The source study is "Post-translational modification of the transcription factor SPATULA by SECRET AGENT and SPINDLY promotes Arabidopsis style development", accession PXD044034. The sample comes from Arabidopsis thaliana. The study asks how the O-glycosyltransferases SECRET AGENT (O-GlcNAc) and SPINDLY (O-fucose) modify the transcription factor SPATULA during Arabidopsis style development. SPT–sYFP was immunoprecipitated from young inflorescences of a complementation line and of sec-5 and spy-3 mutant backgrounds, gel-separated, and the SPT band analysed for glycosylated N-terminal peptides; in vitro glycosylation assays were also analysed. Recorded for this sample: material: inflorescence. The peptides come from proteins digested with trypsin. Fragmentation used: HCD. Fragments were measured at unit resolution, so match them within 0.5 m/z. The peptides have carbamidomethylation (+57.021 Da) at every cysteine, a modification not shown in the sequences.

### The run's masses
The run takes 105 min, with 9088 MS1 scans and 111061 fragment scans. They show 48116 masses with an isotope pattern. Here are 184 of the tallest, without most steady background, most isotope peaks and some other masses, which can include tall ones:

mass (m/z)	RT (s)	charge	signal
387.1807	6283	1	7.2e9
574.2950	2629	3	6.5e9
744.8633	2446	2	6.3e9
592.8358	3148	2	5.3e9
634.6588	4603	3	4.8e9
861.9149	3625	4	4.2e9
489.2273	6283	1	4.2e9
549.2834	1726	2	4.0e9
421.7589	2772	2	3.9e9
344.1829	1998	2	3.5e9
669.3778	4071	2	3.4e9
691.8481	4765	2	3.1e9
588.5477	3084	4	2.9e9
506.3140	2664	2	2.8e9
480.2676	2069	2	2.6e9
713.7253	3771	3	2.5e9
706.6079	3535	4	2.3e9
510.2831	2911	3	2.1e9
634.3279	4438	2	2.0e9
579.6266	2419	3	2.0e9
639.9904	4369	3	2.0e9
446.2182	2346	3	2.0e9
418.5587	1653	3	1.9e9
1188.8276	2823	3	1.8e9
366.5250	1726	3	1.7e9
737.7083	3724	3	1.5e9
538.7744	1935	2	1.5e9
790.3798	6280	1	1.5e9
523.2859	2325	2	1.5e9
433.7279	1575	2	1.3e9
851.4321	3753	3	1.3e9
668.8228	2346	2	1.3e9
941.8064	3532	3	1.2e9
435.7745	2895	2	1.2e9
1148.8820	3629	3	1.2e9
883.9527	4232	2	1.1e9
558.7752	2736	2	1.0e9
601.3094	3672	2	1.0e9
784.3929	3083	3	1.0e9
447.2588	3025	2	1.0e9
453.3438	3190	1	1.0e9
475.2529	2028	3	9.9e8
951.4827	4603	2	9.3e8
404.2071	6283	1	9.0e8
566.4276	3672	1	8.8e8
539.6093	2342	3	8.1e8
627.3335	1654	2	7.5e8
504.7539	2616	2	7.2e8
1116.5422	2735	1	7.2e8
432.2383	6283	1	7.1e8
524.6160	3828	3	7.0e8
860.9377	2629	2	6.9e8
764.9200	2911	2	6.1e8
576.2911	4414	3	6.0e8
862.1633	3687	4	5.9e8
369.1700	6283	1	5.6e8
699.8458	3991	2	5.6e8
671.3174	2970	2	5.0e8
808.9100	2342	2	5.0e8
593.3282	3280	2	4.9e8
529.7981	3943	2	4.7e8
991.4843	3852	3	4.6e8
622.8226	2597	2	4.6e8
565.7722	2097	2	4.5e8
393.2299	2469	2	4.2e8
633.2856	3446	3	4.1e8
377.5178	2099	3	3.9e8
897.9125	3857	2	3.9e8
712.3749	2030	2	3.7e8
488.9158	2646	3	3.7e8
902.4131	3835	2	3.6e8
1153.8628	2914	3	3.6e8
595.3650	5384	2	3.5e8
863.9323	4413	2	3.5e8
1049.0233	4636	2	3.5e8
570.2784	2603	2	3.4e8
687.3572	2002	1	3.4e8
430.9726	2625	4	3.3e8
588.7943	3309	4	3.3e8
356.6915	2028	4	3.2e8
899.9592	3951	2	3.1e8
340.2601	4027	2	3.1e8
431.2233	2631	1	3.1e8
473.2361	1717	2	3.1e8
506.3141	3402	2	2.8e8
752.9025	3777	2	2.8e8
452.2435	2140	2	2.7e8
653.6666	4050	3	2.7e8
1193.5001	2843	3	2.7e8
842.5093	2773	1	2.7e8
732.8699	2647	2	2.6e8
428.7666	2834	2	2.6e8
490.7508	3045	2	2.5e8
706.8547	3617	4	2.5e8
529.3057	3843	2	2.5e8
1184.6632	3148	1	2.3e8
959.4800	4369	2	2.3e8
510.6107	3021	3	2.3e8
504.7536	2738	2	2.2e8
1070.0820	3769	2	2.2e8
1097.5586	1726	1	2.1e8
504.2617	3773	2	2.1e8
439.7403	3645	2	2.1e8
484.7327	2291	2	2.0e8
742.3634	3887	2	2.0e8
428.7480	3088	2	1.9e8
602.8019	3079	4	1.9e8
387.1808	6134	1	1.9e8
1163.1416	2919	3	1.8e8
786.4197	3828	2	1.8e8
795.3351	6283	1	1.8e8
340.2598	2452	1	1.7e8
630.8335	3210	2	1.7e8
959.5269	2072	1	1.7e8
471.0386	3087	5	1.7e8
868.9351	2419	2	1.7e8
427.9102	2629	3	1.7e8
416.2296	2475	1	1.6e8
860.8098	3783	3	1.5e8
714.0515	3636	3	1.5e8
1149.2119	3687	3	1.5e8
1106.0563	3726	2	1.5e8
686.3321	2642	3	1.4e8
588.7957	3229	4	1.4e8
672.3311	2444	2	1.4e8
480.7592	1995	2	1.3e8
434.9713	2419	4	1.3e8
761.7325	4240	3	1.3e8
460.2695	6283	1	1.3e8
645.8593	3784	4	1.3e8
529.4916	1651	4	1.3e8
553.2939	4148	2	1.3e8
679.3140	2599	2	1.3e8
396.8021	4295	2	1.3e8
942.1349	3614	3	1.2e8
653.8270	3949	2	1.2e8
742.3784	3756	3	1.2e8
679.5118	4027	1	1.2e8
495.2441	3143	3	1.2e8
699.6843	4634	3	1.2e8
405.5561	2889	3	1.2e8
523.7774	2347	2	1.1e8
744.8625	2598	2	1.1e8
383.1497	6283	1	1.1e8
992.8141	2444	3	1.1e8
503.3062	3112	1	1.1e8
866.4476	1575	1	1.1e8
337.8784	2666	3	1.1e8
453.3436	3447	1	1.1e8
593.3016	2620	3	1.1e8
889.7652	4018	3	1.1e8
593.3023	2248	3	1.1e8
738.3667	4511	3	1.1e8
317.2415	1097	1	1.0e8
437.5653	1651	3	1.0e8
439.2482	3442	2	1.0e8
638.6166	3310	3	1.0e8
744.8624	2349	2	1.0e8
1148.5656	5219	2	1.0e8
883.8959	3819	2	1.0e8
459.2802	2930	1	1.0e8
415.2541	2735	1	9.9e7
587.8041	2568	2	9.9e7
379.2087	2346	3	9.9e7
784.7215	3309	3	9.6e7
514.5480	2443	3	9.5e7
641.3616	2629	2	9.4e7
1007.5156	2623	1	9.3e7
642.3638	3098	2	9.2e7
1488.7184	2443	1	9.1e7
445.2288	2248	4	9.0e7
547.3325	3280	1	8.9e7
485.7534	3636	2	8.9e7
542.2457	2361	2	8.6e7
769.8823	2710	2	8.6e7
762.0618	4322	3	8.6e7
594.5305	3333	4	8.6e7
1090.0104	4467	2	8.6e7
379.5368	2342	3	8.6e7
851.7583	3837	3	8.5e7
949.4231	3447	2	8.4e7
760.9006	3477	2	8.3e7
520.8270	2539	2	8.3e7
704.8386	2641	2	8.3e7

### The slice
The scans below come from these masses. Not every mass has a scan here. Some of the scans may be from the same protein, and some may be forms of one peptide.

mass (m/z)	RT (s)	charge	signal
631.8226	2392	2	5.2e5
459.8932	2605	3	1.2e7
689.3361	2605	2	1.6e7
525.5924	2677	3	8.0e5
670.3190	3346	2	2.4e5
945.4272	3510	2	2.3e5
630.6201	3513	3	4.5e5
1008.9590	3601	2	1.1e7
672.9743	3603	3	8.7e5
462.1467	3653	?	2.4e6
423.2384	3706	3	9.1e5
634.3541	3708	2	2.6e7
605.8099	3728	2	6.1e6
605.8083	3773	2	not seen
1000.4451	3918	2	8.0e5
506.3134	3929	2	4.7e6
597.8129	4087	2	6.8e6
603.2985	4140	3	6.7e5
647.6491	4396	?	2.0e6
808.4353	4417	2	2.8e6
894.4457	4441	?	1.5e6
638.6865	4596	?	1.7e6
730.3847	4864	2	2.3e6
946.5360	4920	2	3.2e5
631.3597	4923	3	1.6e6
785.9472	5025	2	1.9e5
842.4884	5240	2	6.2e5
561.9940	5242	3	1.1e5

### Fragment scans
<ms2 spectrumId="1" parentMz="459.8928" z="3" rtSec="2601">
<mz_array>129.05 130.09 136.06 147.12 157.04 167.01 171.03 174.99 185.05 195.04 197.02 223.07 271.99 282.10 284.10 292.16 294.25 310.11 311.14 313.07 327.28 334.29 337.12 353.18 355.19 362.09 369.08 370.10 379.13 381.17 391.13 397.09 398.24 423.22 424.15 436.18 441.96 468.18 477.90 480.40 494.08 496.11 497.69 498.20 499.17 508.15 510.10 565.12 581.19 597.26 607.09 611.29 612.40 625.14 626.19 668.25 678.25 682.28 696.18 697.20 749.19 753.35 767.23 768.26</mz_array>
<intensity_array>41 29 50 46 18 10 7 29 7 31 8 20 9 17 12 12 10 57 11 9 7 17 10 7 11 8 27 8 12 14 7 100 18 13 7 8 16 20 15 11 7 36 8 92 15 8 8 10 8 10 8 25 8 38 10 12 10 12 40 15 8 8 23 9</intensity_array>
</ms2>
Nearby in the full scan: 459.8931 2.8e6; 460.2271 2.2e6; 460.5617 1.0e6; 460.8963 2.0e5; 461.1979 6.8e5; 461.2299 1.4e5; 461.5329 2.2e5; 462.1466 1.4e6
Match: DSGHVEAAITSYK
ID confidence: 99%
Source protein: Probable UDP-N-acetylglucosamine--peptide N-acetylglucosaminyltransferase SEC (SEC, Q9M8Y0)
Fragment annotation: 129.05 is y1-H2O | 136.06 is immonium Y | 147.12 is y1 | 174.99 is a2 | 185.05 is b2-H2O | 310.11 is y2 | 313.07 is b6 2+ | 379.13 is y3-H2O or b4-H2O | 397.09 is y3 or b4 | 441.96 is y8 2+ | 468.18 is a5 | 496.11 is b5 | 498.20 is y4 | 499.17 is y4 isotope | 611.29 is y5 | 612.40 is y5 isotope | 625.14 is b6 | 626.19 is b6 isotope | 678.25 is b7-H2O | 682.28 is y6 | 696.18 is b7 | 697.20 is b7 isotope | 749.19 is b8-H2O | 753.35 is y7 | 767.23 is b8 | 768.26 is b8 isotope

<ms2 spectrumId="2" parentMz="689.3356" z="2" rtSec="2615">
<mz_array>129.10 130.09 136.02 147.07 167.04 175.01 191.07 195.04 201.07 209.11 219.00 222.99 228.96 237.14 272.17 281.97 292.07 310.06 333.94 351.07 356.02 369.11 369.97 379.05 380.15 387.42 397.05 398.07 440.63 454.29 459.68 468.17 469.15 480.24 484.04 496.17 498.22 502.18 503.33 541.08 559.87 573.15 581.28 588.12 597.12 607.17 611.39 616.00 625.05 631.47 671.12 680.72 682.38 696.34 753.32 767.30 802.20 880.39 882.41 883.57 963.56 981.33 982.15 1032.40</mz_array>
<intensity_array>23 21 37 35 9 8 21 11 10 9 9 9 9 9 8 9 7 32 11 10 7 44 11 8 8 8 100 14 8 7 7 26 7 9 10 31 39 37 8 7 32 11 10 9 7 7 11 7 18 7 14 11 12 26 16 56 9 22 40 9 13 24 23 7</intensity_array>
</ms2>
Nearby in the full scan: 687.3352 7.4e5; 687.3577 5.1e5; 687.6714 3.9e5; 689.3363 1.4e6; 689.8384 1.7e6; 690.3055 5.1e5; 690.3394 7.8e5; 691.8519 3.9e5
The same neutral mass as scan 1, in a different charge state and at about the same time. The peaks in common include that scan's b7, b8, y1, y2, y4, y5, y6 and y7.
Match: DSGHVEAAITSYK
ID confidence: 99%
Source protein: Probable UDP-N-acetylglucosamine--peptide N-acetylglucosaminyltransferase SEC (SEC, Q9M8Y0)
Fragment annotation: 129.10 is y1-H2O | 136.02 is immonium Y | 147.07 is y1 | 175.01 is a2 | 292.07 is y2-H2O | 310.06 is y2 | 369.11 is a4 | 379.05 is b4-H2O | 380.15 is y3-NH3 | 397.05 is b4 | 398.07 is b4 isotope | 440.63 is b9 2+ | 468.17 is a5 | 480.24 is y4-H2O | 496.17 is b5 | 498.22 is y4 | 559.87 is y10 2+ | 607.17 is b6-H2O | 611.39 is y5 | 682.38 is y6 | 696.34 is b7 | 753.32 is y7 | 767.30 is b8 | 880.39 is b9 | 882.41 is y8 | 883.57 is y8 isotope | 981.33 is b10 or y9

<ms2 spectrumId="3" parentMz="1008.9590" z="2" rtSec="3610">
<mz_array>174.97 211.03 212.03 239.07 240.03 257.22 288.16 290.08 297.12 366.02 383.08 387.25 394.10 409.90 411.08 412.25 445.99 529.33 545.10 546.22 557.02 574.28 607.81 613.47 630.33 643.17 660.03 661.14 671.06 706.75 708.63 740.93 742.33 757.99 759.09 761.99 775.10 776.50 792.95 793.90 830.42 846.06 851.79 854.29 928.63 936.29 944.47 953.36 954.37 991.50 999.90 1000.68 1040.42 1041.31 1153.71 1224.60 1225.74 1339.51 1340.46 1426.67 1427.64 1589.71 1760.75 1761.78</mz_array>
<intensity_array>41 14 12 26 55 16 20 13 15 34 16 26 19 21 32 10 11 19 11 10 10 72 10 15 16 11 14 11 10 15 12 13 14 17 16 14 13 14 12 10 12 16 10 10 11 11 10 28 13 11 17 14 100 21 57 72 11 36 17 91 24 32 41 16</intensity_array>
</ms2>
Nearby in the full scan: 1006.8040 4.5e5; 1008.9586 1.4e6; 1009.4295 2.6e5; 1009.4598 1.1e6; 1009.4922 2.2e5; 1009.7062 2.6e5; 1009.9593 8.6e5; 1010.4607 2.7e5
Match: QQGNYSDAISCYNEVLR
ID confidence: 99%
Source protein: Probable UDP-N-acetylglucosamine--peptide N-acetylglucosaminyltransferase SEC (SEC, Q9M8Y0)
Fragment annotation: 174.97 is y1 | 239.07 is b2-H2O | 240.03 is b2-NH3 | 257.22 is b2 | 288.16 is y2 | 297.12 is b3-NH3 | 387.25 is y3 | 411.08 is b4-NH3 | 412.25 is b4-NH3 isotope | 574.28 is b5-NH3 | 630.33 is y5 | 953.36 is y7 | 954.37 is y7 isotope | 999.90 is precursor-H2O 2+ | 1040.42 is y8 | 1041.31 is y8 isotope | 1153.71 is y9 | 1224.60 is y10 | 1225.74 is y10 isotope | 1339.51 is y11 | 1340.46 is y11 isotope | 1426.67 is y12 | 1427.64 is y12 isotope | 1589.71 is y13 | 1760.75 is y15 | 1761.78 is y15 isotope

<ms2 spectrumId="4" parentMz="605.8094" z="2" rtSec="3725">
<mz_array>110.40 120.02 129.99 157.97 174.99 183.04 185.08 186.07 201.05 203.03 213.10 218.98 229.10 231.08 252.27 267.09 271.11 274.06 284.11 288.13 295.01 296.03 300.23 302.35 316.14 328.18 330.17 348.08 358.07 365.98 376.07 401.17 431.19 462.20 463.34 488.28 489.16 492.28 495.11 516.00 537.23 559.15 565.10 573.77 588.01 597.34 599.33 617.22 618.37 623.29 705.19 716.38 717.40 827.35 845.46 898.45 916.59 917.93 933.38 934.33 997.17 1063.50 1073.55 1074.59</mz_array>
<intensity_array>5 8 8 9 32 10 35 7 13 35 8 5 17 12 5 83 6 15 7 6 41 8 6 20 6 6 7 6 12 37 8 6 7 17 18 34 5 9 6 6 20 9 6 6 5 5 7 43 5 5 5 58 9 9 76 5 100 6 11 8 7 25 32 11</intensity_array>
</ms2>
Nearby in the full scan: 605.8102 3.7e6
Match: M(ox)FAEVESIIR
ID confidence: 99%
Source protein: Probable UDP-N-acetylglucosamine--peptide N-acetylglucosaminyltransferase SEC (SEC, Q9M8Y0)
Fragment annotation: 157.97 is y1-NH3 | 174.99 is y1 | 267.09 is a2 | 271.11 is y2-NH3 | 288.13 is y2 | 295.01 is b2 | 348.08 is b3-H2O | 365.98 is b3 | 401.17 is y3 | 488.28 is y4 | 489.16 is y4 isotope | 495.11 is b4 | 599.33 is y5-H2O | 617.22 is y5 | 618.37 is y5 isotope | 705.19 is b6-H2O | 716.38 is y6 | 717.40 is y6 isotope | 827.35 is y7-H2O | 845.46 is y7 | 898.45 is y8-H2O | 916.59 is y8 | 1063.50 is y9

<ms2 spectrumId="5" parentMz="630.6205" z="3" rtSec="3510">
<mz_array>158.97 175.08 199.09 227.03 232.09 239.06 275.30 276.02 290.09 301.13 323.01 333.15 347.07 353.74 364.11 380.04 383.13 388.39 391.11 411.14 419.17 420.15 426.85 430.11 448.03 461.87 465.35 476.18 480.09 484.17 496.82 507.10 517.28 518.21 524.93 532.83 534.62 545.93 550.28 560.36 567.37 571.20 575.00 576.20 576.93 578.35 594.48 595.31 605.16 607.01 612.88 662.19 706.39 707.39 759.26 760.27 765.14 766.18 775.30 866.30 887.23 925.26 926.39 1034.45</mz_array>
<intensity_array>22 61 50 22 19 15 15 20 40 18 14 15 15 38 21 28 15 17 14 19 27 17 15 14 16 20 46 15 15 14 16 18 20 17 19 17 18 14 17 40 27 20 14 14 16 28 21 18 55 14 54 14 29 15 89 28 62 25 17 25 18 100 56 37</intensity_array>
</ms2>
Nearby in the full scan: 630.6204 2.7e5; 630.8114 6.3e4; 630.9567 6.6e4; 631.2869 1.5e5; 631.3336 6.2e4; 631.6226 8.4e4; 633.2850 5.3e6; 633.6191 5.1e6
Match: LLHTLQCVCCWEDR
ID confidence: 99%
Source protein: Probable UDP-N-acetylglucosamine--peptide N-acetylglucosaminyltransferase SEC (SEC, Q9M8Y0)
Fragment annotation: 158.97 is immonium W | 175.08 is y1 | 199.09 is a2 | 227.03 is b2 | 290.09 is y2 | 353.74 is b6 2+ | 364.11 is b3 | 383.13 is y5 2+ | 419.17 is y3 | 465.35 is b4 | 550.28 is a5 | 560.36 is b5-H2O | 578.35 is b5 | 605.16 is y4 | 706.39 is b6 | 707.39 is b6 isotope | 765.14 is y5 | 766.18 is y5 isotope | 866.30 is b7 | 925.26 is y6 | 926.39 is y6 isotope

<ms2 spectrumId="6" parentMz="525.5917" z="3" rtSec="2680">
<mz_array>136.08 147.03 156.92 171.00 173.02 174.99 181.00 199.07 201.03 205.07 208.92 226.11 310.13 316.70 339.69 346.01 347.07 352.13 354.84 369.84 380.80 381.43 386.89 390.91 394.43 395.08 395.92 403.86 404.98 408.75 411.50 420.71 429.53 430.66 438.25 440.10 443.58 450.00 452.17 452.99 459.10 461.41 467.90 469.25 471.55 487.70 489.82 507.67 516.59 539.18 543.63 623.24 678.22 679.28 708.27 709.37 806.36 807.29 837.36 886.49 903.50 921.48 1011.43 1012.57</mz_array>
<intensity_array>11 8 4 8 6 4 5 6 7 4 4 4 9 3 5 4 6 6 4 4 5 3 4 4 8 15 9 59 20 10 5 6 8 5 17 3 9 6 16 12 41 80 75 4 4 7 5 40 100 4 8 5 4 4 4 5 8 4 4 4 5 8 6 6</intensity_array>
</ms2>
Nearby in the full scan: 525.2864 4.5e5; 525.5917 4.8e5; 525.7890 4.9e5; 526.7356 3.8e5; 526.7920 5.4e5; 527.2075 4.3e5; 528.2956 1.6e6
Match: PTMAEAHANLASAYK
ID confidence: 98%
Source protein: Probable UDP-N-acetylglucosamine--peptide N-acetylglucosaminyltransferase SEC (SEC, Q9M8Y0)
Fragment annotation: 136.08 is immonium Y | 147.03 is y1 | 171.00 is a2 | 181.00 is b2-H2O | 199.07 is b2 | 310.13 is y2 | 369.84 is b7 2+ | 467.90 is y4 | 539.18 is y5 | 623.24 is y12 2+ | 837.36 is y8

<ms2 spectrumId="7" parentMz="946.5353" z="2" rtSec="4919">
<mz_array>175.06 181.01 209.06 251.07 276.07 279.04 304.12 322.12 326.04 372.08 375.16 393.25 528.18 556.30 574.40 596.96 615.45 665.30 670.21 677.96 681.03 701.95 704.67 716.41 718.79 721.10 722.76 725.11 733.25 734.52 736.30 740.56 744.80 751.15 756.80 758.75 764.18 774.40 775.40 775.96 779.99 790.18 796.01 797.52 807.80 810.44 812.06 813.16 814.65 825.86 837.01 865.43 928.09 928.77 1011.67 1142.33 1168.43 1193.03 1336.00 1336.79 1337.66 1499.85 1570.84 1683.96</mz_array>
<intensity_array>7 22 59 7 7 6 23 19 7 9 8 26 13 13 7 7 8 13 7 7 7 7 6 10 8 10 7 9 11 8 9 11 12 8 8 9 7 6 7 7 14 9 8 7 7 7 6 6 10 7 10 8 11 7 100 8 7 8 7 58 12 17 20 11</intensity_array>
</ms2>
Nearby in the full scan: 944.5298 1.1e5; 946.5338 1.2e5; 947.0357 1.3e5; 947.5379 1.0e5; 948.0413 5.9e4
Match: HAIAYPIDPILALEISR
ID confidence: 90%
Source protein: Probable UDP-N-acetylglucosamine--peptide N-acetylglucosaminyltransferase SEC (SEC, Q9M8Y0)
Fragment annotation: 175.06 is y1 | 181.01 is a2 | 209.06 is b2 | 304.12 is b3-H2O | 322.12 is b3 | 375.16 is y3 or b4-H2O | 393.25 is b4 | 528.18 is a5 | 556.30 is b5 | 1011.67 is y9 | 1336.79 is y12 | 1337.66 is y12 isotope | 1499.85 is y13 | 1570.84 is y14 | 1683.96 is y15

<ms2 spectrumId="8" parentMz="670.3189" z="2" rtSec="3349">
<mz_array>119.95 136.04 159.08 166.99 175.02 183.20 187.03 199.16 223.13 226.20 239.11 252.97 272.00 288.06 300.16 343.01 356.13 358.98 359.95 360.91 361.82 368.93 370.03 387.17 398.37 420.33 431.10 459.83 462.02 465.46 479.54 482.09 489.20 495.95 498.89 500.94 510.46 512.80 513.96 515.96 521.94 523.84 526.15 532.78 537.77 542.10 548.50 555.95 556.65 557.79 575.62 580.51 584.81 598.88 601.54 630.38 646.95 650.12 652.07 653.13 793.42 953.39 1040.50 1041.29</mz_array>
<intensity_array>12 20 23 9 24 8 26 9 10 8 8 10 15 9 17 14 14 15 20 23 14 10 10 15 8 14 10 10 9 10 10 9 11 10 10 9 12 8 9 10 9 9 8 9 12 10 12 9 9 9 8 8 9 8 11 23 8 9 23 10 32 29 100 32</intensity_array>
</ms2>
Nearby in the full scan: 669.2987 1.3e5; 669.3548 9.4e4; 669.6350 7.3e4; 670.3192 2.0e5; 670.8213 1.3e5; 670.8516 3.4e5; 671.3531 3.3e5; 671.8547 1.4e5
Against scan 3, this peptide measures about 677.28 Da lighter. Recurring here: scan 3's y1, y2, y5 and y8.
Match: DAISCYNEVLR
ID confidence: 99%
Source protein: Probable UDP-N-acetylglucosamine--peptide N-acetylglucosaminyltransferase SEC (SEC, Q9M8Y0)
Fragment annotation: 136.04 is immonium Y | 159.08 is a2 | 175.02 is y1 | 187.03 is b2 | 288.06 is y2 | 300.16 is b3 | 387.17 is b4 or y3 | 630.38 is y5 | 793.42 is y6 | 953.39 is y7 or b8 | 1040.50 is y8

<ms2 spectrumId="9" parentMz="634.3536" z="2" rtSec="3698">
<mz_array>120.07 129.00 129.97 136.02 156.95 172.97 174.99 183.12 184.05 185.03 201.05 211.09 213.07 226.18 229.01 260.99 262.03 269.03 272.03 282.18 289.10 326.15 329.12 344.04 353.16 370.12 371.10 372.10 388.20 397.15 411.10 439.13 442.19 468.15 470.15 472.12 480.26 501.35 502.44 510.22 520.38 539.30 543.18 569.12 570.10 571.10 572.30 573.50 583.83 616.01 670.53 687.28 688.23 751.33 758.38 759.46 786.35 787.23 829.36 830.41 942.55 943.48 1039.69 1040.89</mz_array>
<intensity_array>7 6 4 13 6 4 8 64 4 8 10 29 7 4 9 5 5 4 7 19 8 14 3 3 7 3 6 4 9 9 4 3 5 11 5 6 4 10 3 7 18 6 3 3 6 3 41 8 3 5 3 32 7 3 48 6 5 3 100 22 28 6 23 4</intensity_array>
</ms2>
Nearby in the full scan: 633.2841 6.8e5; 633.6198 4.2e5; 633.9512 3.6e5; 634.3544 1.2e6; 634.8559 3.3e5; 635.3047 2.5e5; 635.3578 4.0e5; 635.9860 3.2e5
Match: IDPLAADALVNR
ID confidence: 99%
Source protein: Probable UDP-N-acetylglucosamine--peptide N-acetylglucosaminyltransferase SEC (SEC, Q9M8Y0)
Fragment annotation: 174.99 is y1 | 201.05 is a2 | 211.09 is b2-H2O | 229.01 is b2 | 272.03 is y2-NH3 | 289.10 is y2 | 326.15 is b3 | 370.12 is y3-H2O | 388.20 is y3 | 411.10 is a4 | 439.13 is b4 | 501.35 is y4 | 502.44 is y4 isotope | 510.22 is b5 | 520.38 is y10 2+ | 572.30 is y5 | 687.28 is y6 | 688.23 is y6 isotope | 758.38 is y7 | 759.46 is y7 isotope | 829.36 is y8 | 830.41 is y8 isotope | 942.55 is y9 | 943.48 is y9 isotope | 1039.69 is y10 | 1040.89 is y10 isotope

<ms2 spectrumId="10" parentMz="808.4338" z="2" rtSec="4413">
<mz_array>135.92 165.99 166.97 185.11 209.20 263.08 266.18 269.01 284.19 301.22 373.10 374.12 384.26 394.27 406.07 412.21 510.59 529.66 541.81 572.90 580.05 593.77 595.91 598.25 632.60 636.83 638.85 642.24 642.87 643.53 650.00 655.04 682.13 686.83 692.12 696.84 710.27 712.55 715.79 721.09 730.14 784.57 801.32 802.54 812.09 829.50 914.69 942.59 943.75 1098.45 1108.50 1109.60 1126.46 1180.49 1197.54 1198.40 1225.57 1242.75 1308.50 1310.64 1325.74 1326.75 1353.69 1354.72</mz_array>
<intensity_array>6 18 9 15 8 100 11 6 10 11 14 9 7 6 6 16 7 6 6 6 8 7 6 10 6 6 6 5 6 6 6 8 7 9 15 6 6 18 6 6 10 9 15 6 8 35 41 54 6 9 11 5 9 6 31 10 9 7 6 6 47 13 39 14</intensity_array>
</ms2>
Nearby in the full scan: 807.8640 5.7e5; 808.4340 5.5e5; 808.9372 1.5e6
Match: RQINMSVLPSVQPF
ID confidence: 99%
Source protein: Probable UDP-N-acetylglucosamine--peptide N-acetylglucosaminyltransferase SEC (SEC, Q9M8Y0)
Fragment annotation: 165.99 is y1 | 263.08 is y2 | 373.10 is y3-H2O | 643.53 is b5 | 730.14 is b6 | 801.32 is a7 | 829.50 is b7 | 942.59 is b8 | 943.75 is b8 isotope | 1108.50 is b10-H2O | 1126.46 is b10 | 1225.57 is b11 | 1353.69 is b12 | 1354.72 is b12 isotope

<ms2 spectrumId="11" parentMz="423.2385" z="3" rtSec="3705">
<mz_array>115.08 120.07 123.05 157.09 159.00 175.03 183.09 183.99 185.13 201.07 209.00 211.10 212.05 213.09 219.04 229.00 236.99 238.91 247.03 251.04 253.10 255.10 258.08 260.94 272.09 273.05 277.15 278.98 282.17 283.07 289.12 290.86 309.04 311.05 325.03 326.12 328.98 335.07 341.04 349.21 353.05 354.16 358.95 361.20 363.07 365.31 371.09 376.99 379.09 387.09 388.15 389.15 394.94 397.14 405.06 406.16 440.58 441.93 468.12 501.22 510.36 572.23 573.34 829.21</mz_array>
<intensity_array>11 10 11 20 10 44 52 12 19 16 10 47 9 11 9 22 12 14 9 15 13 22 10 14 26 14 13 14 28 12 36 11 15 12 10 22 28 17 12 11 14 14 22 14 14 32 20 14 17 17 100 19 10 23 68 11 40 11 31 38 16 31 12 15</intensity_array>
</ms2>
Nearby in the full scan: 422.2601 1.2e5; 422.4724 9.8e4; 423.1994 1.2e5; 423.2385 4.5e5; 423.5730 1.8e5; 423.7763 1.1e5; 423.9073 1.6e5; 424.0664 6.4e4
Same neutral mass as scan 9, in a different charge state and at about the same time. Recurring here: scan 9's b2, b3, y1, y2, y3, y4 and y5.
Match: IDPLAADALVNR
ID confidence: 99%
Source protein: Probable UDP-N-acetylglucosamine--peptide N-acetylglucosaminyltransferase SEC (SEC, Q9M8Y0)
Fragment annotation: 175.03 is y1 | 201.07 is a2 | 229.00 is b2 | 272.09 is y2-NH3 | 289.12 is y2 | 326.12 is b3 | 388.15 is y3 | 389.15 is y3 isotope | 440.58 is b9 2+ | 501.22 is y4 | 572.23 is y5 | 573.34 is y5 isotope

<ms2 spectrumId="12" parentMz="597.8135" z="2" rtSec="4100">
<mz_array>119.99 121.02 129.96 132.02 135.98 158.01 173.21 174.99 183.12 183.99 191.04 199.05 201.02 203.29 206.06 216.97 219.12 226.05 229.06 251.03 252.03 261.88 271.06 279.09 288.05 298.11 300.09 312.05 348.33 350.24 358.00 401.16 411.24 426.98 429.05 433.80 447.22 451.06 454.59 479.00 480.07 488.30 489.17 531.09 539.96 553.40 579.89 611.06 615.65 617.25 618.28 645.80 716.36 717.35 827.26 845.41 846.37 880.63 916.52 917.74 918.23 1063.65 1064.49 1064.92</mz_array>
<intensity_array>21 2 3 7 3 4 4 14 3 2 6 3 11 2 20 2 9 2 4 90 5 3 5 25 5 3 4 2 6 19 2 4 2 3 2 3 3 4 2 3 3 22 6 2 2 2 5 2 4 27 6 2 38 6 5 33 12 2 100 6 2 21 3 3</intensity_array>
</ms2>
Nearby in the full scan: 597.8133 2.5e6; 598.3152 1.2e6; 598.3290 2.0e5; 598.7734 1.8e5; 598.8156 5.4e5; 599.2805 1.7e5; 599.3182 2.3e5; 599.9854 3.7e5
Compared with scan 4, this peptide measures about 15.99 Da lighter. The peaks in common include scan 4's y2, y3, y4, y5, y6, y7, y8 and y9. Shifted by that mass: scan 4's b2 to 279.09, b3 to 350.24.
Match: MFAEVESIIR
ID confidence: 99%
Source protein: Probable UDP-N-acetylglucosamine--peptide N-acetylglucosaminyltransferase SEC (SEC, Q9M8Y0)
Fragment annotation: 119.99 is immonium F | 158.01 is y1-NH3 | 174.99 is y1 | 251.03 is a2 | 271.06 is y2-NH3 | 279.09 is b2 | 288.05 is y2 | 350.24 is b3 | 401.16 is y3 | 451.06 is a4 | 488.30 is y4 | 489.17 is y4 isotope | 617.25 is y5 | 618.28 is y5 isotope | 716.36 is y6 | 717.35 is y6 isotope | 845.41 is y7 | 846.37 is y7 isotope | 916.52 is y8 | 1063.65 is y9 | 1064.49 is y9 isotope

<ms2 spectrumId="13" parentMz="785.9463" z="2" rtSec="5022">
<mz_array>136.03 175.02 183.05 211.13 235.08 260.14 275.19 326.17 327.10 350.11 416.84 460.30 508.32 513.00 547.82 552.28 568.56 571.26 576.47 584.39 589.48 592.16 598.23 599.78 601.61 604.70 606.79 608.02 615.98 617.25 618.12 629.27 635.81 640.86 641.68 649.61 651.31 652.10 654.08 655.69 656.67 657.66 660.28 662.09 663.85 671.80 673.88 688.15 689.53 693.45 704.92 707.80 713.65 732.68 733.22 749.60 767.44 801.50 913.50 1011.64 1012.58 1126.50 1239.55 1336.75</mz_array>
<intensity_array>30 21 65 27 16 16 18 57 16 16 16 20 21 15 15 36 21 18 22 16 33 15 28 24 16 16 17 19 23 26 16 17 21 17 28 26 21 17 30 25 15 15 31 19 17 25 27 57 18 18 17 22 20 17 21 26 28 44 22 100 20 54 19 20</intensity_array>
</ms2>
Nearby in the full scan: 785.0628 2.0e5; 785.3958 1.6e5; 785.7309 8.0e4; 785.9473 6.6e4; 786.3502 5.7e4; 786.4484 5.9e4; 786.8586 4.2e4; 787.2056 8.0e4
Relative to scan 7, this peptide measures about 321.18 Da lighter. The peaks in common include that scan's y1, y9 and y12. Shifted by that mass: that scan's b5 to 235.08 (b2 here).
Match: AYPIDPILALEISR
ID confidence: 99%
Source protein: Probable UDP-N-acetylglucosamine--peptide N-acetylglucosaminyltransferase SEC (SEC, Q9M8Y0)
Fragment annotation: 136.03 is immonium Y | 175.02 is y1 | 235.08 is b2 | 617.25 is y5 | 629.27 is a6 | 688.15 is y6 | 801.50 is y7 | 1011.64 is y9 | 1012.58 is y9 isotope | 1126.50 is y10 | 1239.55 is y11 | 1336.75 is y12

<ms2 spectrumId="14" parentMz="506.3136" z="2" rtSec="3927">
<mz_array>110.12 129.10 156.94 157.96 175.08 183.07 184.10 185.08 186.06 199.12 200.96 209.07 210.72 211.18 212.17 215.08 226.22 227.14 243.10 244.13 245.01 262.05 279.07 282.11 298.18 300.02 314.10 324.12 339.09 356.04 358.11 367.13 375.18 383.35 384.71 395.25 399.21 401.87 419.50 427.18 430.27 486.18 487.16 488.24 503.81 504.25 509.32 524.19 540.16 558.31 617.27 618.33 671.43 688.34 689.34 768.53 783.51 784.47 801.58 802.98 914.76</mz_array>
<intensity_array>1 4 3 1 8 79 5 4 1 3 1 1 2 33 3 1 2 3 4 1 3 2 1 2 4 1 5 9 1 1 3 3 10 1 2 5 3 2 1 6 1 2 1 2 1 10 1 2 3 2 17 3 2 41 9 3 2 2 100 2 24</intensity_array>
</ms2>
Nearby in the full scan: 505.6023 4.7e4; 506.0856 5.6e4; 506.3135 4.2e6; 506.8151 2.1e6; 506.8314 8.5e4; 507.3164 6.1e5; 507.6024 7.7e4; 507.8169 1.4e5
Relative to scan 13, the neutral mass is about 559.27 Da lighter. Recurring here: that scan's y1, y5, y6 and y7.
Match: PILALEISR
ID confidence: 99%
Source protein: Probable UDP-N-acetylglucosamine--peptide N-acetylglucosaminyltransferase SEC (SEC, Q9M8Y0)
Fragment annotation: 175.08 is y1 | 183.07 is a2 | 211.18 is b2 | 245.01 is y2-NH3 | 262.05 is y2 | 324.12 is b3 | 358.11 is y3-NH3 | 375.18 is y3 | 395.25 is b4 | 486.18 is y4-H2O | 504.25 is y4 | 617.27 is y5 | 618.33 is y5 isotope | 688.34 is y6 | 689.34 is y6 isotope | 801.58 is y7

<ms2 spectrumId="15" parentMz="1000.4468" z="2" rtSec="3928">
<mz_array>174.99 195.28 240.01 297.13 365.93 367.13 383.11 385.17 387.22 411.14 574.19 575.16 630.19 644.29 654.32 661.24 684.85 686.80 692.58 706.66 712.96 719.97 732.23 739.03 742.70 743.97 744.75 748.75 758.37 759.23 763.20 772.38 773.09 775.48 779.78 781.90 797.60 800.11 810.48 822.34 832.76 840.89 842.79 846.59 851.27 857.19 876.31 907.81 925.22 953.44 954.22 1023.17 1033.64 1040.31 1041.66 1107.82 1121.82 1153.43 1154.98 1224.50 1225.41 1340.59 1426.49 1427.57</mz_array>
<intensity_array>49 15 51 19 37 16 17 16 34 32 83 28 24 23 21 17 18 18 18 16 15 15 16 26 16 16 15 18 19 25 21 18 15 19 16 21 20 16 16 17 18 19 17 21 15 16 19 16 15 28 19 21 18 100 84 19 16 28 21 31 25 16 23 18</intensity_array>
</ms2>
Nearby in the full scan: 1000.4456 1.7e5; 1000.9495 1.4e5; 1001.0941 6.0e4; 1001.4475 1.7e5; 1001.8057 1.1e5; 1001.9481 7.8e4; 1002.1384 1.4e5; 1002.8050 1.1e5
Relative to scan 3, this peptide measures about 17.02 Da lighter. Shared peaks include that scan's y1, y3, y5, y7, y8, y9, y10 and y12. Moved by the same mass: that scan's b2 to 240.01.
Match: (pyro)-QQGNYSDAISCYNEVLR
ID confidence: 99%
Source protein: Probable UDP-N-acetylglucosamine--peptide N-acetylglucosaminyltransferase SEC (SEC, Q9M8Y0)
Fragment annotation: 174.99 is y1 | 240.01 is b2 | 297.13 is b3 | 383.11 is a4 | 387.22 is y3 | 411.14 is b4 | 574.19 is b5 | 575.16 is b5 isotope | 630.19 is y5 | 644.29 is b6-NH3 | 661.24 is b6 | 759.23 is b7-NH3 | 953.44 is y7 | 1040.31 is y8 | 1153.43 is y9 | 1224.50 is y10 | 1225.41 is y10 isotope | 1426.49 is y12 | 1427.57 is y12 isotope

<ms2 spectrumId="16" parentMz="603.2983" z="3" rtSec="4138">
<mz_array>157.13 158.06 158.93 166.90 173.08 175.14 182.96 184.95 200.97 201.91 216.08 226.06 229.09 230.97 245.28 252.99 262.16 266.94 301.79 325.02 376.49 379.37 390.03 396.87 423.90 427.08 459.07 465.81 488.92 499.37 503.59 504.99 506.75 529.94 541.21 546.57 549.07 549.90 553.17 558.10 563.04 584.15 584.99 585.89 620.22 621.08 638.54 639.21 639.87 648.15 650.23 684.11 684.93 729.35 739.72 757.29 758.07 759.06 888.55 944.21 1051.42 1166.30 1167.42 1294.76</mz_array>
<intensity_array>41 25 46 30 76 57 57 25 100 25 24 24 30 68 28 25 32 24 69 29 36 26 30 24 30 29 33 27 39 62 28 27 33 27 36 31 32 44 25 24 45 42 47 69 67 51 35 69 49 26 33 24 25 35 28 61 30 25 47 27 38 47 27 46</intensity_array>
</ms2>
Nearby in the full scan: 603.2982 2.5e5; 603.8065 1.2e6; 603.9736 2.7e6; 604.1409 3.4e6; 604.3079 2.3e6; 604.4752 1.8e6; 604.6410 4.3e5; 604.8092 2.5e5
Match: VTEAIQDYMHAINFR
ID confidence: 99%
Source protein: Probable UDP-N-acetylglucosamine--peptide N-acetylglucosaminyltransferase SEC (SEC, Q9M8Y0)
Fragment annotation: 173.08 is a2 | 175.14 is y1 | 200.97 is b2 | 379.37 is b7 2+ or y6 2+ | 549.07 is y4 | 584.15 is y9 2+ | 620.22 is y5 | 648.15 is y10 2+ | 739.72 is y12 2+ | 757.29 is y6 or b7 | 888.55 is y7 | 1051.42 is y8 or b9 | 1166.30 is y9 | 1167.42 is y9 isotope | 1294.76 is y10

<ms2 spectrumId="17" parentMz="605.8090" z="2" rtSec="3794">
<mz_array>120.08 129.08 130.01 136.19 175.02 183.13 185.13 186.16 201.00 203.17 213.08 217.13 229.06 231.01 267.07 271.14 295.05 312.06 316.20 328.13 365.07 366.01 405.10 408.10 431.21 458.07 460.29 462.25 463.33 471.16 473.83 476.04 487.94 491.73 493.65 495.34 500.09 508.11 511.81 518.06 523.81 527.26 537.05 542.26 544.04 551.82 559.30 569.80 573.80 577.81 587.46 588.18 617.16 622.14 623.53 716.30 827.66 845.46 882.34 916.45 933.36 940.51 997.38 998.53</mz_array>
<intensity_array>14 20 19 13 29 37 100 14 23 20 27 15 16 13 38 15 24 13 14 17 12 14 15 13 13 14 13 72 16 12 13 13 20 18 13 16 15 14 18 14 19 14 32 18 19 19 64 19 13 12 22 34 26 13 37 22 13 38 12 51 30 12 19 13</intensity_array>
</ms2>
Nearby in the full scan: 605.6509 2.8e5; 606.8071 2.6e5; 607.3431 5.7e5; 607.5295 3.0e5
Same precursor as scan 4. Shared peaks include scan 4's b2, b3, y1, y5, y6, y7 and y8.
Match: M(ox)FAEVESIIR
ID confidence: 99%
Source protein: Probable UDP-N-acetylglucosamine--peptide N-acetylglucosaminyltransferase SEC (SEC, Q9M8Y0)
Fragment annotation: 120.08 is immonium F | 175.02 is y1 | 267.07 is a2 | 271.14 is y2-NH3 | 295.05 is b2 | 366.01 is b3 | 471.16 is y4-NH3 | 617.16 is y5 | 716.30 is y6 | 845.46 is y7 | 916.45 is y8

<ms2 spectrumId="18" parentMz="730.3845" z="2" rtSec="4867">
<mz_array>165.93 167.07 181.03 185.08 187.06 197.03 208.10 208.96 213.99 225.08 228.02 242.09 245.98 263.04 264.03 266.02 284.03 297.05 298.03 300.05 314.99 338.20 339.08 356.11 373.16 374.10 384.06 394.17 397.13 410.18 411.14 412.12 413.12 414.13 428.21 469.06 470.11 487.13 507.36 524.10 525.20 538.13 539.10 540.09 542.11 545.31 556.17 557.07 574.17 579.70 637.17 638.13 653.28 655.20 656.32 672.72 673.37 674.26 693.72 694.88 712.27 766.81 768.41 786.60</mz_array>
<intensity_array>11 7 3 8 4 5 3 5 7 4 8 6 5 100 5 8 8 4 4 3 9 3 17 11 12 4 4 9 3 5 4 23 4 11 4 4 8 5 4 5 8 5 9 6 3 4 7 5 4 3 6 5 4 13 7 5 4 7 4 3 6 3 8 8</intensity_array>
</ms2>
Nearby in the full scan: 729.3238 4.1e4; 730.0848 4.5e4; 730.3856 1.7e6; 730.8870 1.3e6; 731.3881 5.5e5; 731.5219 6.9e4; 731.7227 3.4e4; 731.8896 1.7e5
Relative to scan 10, this peptide measures about 156.10 Da lighter. Recurring here: scan 10's y1 and y2. Shifted by that mass: scan 10's b5 to 487.13 (b4 here), b6 to 574.17 (b5 here), b7 to 673.37 (b6 here).
Match: QINMSVLPSVQPF
ID confidence: 99%
Source protein: Probable UDP-N-acetylglucosamine--peptide N-acetylglucosaminyltransferase SEC (SEC, Q9M8Y0)
Fragment annotation: 165.93 is y1 | 213.99 is a2 | 225.08 is b2-NH3 | 242.09 is b2 | 263.04 is y2 | 338.20 is b3-H2O | 339.08 is b3-NH3 | 356.11 is b3 | 373.16 is y3-H2O | 469.06 is b4-H2O | 470.11 is b4-NH3 | 487.13 is b4 | 556.17 is b5-H2O | 574.17 is b5 | 655.20 is b6-H2O | 673.37 is b6 | 674.26 is y6 | 768.41 is b7-H2O

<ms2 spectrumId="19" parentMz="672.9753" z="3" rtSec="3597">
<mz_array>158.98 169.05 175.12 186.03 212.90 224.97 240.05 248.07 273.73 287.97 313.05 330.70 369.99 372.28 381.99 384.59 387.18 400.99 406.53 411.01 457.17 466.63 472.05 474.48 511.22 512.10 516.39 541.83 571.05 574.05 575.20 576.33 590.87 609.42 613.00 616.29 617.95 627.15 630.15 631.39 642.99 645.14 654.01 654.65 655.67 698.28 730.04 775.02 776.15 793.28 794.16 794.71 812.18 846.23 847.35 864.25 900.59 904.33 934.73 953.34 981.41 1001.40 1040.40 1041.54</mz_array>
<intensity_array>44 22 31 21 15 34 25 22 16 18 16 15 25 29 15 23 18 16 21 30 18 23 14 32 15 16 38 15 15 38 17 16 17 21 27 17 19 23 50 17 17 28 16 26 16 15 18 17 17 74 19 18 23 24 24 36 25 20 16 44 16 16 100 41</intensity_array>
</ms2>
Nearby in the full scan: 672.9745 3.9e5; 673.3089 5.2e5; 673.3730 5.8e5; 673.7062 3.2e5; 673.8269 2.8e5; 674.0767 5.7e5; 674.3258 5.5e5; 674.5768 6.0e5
The same neutral mass as scan 3, in a different charge state and at about the same time. Recurring here: that scan's y1, y2, y3, y5, y7 and y8.
Match: QQGNYSDAISCYNEVLR
ID confidence: 99%
Source protein: Probable UDP-N-acetylglucosamine--peptide N-acetylglucosaminyltransferase SEC (SEC, Q9M8Y0)
Fragment annotation: 175.12 is y1 | 240.05 is b2-NH3 | 287.97 is y2 | 387.18 is y3 | 411.01 is b4-NH3 | 516.39 is y4 | 574.05 is b5-NH3 | 575.20 is b5-NH3 isotope | 613.00 is y10 2+ or b11 2+ | 630.15 is y5 | 793.28 is y6 or b7 | 864.25 is b8 | 953.34 is y7 | 1040.40 is y8 | 1041.54 is y8 isotope

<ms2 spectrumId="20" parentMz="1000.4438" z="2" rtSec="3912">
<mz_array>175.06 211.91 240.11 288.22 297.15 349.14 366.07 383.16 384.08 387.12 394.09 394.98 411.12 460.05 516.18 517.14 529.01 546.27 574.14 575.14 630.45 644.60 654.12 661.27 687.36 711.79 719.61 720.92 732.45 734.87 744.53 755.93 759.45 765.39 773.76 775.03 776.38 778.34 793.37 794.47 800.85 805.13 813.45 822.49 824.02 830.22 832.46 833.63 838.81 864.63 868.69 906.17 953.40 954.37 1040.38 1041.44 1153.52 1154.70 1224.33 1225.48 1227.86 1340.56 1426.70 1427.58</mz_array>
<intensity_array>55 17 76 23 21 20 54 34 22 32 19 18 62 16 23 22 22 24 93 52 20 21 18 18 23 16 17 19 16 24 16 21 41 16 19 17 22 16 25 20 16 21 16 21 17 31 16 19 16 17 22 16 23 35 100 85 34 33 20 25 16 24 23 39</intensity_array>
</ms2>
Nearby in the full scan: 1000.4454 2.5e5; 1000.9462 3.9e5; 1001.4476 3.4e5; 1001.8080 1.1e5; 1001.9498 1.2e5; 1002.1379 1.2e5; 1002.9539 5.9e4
The same precursor as scan 15 and at about the same time. Recurring here: that scan's b6, y1, y3, y5, y7, y8, y9 and y12.
Match: (pyro)-QQGNYSDAISCYNEVLR
ID confidence: 99%
Source protein: Probable UDP-N-acetylglucosamine--peptide N-acetylglucosaminyltransferase SEC (SEC, Q9M8Y0)
Fragment annotation: 175.06 is y1 | 211.91 is a2 | 240.11 is b2 | 288.22 is y2 | 297.15 is b3 | 383.16 is a4 | 387.12 is y3 | 394.09 is b4-NH3 | 411.12 is b4 | 516.18 is y4 | 546.27 is a5 | 574.14 is b5 | 630.45 is y5 | 661.27 is b6 | 776.38 is y6-NH3 or b7 | 793.37 is y6 | 830.22 is b8-NH3 | 953.40 is y7 | 1040.38 is y8 | 1153.52 is y9 | 1426.70 is y12

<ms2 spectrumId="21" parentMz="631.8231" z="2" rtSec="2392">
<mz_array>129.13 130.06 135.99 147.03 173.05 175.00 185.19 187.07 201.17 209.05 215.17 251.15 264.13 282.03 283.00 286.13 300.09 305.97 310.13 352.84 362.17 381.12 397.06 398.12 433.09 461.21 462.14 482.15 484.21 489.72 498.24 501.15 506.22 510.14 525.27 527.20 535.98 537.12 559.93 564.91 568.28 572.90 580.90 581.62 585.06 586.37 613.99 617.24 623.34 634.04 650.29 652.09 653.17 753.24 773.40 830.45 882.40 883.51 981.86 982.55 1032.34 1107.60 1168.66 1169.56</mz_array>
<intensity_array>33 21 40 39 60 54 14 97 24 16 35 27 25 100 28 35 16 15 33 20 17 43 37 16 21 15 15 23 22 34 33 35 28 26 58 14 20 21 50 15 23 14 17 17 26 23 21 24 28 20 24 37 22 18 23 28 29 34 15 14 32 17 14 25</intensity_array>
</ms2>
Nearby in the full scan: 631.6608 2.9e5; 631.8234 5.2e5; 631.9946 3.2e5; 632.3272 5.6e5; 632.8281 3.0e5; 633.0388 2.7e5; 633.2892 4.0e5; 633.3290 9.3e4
Against scan 1, the neutral mass is about 115.02 Da lighter. Shared peaks include scan 1's y1, y2, y4 and y7. Moved by the same mass: scan 1's b5 to 381.12 (b4 here), b6 to 510.14 (b5 here), b8 to 652.09 (b7 here).
Match: SGHVEAAITSYK
ID confidence: 99%
Source protein: Probable UDP-N-acetylglucosamine--peptide N-acetylglucosaminyltransferase SEC (SEC, Q9M8Y0)
Fragment annotation: 129.13 is y1-H2O | 135.99 is immonium Y | 147.03 is y1 | 264.13 is b3-H2O | 282.03 is b3 | 310.13 is y2 | 381.12 is b4 | 397.06 is y3 | 482.15 is a5 | 498.24 is y4 | 510.14 is b5 | 559.93 is y10 2+ | 652.09 is b7 | 753.24 is y7 | 882.40 is y8

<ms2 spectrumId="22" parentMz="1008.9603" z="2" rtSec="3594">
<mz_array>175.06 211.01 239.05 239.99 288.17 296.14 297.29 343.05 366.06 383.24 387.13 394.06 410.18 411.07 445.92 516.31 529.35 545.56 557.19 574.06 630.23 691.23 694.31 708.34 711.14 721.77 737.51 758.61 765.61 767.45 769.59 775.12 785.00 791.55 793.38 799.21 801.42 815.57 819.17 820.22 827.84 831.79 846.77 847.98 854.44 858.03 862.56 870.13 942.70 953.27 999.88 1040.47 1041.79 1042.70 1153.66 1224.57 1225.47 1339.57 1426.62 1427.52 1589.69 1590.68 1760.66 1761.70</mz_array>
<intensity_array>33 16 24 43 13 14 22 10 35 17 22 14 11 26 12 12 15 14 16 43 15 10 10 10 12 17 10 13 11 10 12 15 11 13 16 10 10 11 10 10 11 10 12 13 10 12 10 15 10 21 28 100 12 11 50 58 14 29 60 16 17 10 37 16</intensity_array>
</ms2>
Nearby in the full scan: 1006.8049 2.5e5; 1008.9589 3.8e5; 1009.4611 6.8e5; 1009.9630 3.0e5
Same neutral mass as scan 19, in a different charge state and at about the same time. Shared peaks include that scan's y1, y2, y3, y4, y5, y7 and y8.
Match: QQGNYSDAISCYNEVLR
ID confidence: 99%
Source protein: Probable UDP-N-acetylglucosamine--peptide N-acetylglucosaminyltransferase SEC (SEC, Q9M8Y0)
Fragment annotation: 175.06 is y1 | 239.05 is b2-H2O | 239.99 is b2-NH3 | 288.17 is y2 | 296.14 is b3-H2O | 387.13 is y3 | 410.18 is b4-H2O | 411.07 is b4-NH3 | 516.31 is y4 | 574.06 is b5-NH3 | 630.23 is y5 | 793.38 is y6 | 953.27 is y7 | 999.88 is precursor-H2O 2+ | 1040.47 is y8 | 1153.66 is y9 | 1224.57 is y10 | 1225.47 is y10 isotope | 1339.57 is y11 | 1426.62 is y12 | 1427.52 is y12 isotope | 1589.69 is y13 | 1590.68 is y13 isotope | 1760.66 is y15 | 1761.70 is y15 isotope

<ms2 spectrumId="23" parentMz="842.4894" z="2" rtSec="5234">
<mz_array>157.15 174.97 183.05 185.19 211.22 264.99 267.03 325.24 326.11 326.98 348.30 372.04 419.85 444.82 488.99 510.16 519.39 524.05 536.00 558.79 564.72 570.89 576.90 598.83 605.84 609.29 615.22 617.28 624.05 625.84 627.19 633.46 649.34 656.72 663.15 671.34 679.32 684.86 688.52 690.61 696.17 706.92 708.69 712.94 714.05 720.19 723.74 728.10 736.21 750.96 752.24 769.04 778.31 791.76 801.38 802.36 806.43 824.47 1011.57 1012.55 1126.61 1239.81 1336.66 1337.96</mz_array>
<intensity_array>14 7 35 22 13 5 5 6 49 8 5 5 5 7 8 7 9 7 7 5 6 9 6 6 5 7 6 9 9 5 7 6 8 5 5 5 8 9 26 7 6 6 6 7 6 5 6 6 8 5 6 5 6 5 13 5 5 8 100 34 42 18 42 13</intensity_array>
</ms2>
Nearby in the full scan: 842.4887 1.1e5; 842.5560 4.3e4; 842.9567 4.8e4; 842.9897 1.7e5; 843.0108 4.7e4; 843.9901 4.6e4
Against scan 13, the neutral mass is about 113.09 Da heavier. The peaks in common include scan 13's y1, y5, y6, y7, y9, y10, y11 and y12. Shifted by that mass: scan 13's b2 to 348.30 (b3 here).
Match: IAYPIDPILALEISR
ID confidence: 99%
Source protein: Probable UDP-N-acetylglucosamine--peptide N-acetylglucosaminyltransferase SEC (SEC, Q9M8Y0)
Fragment annotation: 157.15 is a2 or y1-H2O | 174.97 is y1 | 185.19 is b2 | 348.30 is b3 | 617.28 is y5 | 671.34 is y6-NH3 | 688.52 is y6 | 752.24 is b7-H2O | 801.38 is y7 | 802.36 is y7 isotope | 1011.57 is y9 | 1012.55 is y9 isotope | 1126.61 is y10 | 1239.81 is y11 | 1336.66 is y12

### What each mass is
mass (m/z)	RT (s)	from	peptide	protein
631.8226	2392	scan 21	SGHVEAAITSYK	SEC
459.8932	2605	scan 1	DSGHVEAAITSYK	SEC
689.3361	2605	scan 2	DSGHVEAAITSYK	SEC
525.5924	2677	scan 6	PTMAEAHANLASAYK	SEC
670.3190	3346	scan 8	DAISCYNEVLR	SEC
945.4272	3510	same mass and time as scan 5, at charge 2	LLHTLQCVCCWEDR	SEC
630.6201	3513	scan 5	LLHTLQCVCCWEDR	SEC
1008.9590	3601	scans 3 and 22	QQGNYSDAISCYNEVLR	SEC
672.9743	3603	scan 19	QQGNYSDAISCYNEVLR	SEC
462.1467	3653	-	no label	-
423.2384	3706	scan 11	IDPLAADALVNR	SEC
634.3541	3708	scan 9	IDPLAADALVNR	SEC
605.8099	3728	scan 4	M(ox)FAEVESIIR	SEC
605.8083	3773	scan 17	M(ox)FAEVESIIR	SEC
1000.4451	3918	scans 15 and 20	(pyro)-QQGNYSDAISCYNEVLR	SEC
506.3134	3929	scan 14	PILALEISR	SEC
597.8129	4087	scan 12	MFAEVESIIR	SEC
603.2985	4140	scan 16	VTEAIQDYMHAINFR	SEC
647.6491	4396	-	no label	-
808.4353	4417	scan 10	RQINMSVLPSVQPF	SEC
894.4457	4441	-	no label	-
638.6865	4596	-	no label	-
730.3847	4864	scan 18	QINMSVLPSVQPF	SEC
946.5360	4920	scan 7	HAIAYPIDPILALEISR	SEC
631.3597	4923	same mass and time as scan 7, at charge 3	HAIAYPIDPILALEISR	SEC
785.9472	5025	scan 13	AYPIDPILALEISR	SEC
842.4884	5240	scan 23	IAYPIDPILALEISR	SEC
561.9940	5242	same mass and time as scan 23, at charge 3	IAYPIDPILALEISR	SEC

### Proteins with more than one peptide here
- Scans 1, 2, 3, 4, 5, 6, 7, 8, 9, 10, 11, 12, 13, 14, 15, 16, 17, 18, 19, 20, 21, 22 and 23: 15 peptides of Probable UDP-N-acetylglucosamine--peptide N-acetylglucosaminyltransferase SEC (SEC, Q9M8Y0). These scans cover residues 405-433, 443-485, 501-514 and 517-557 of its 977 residues.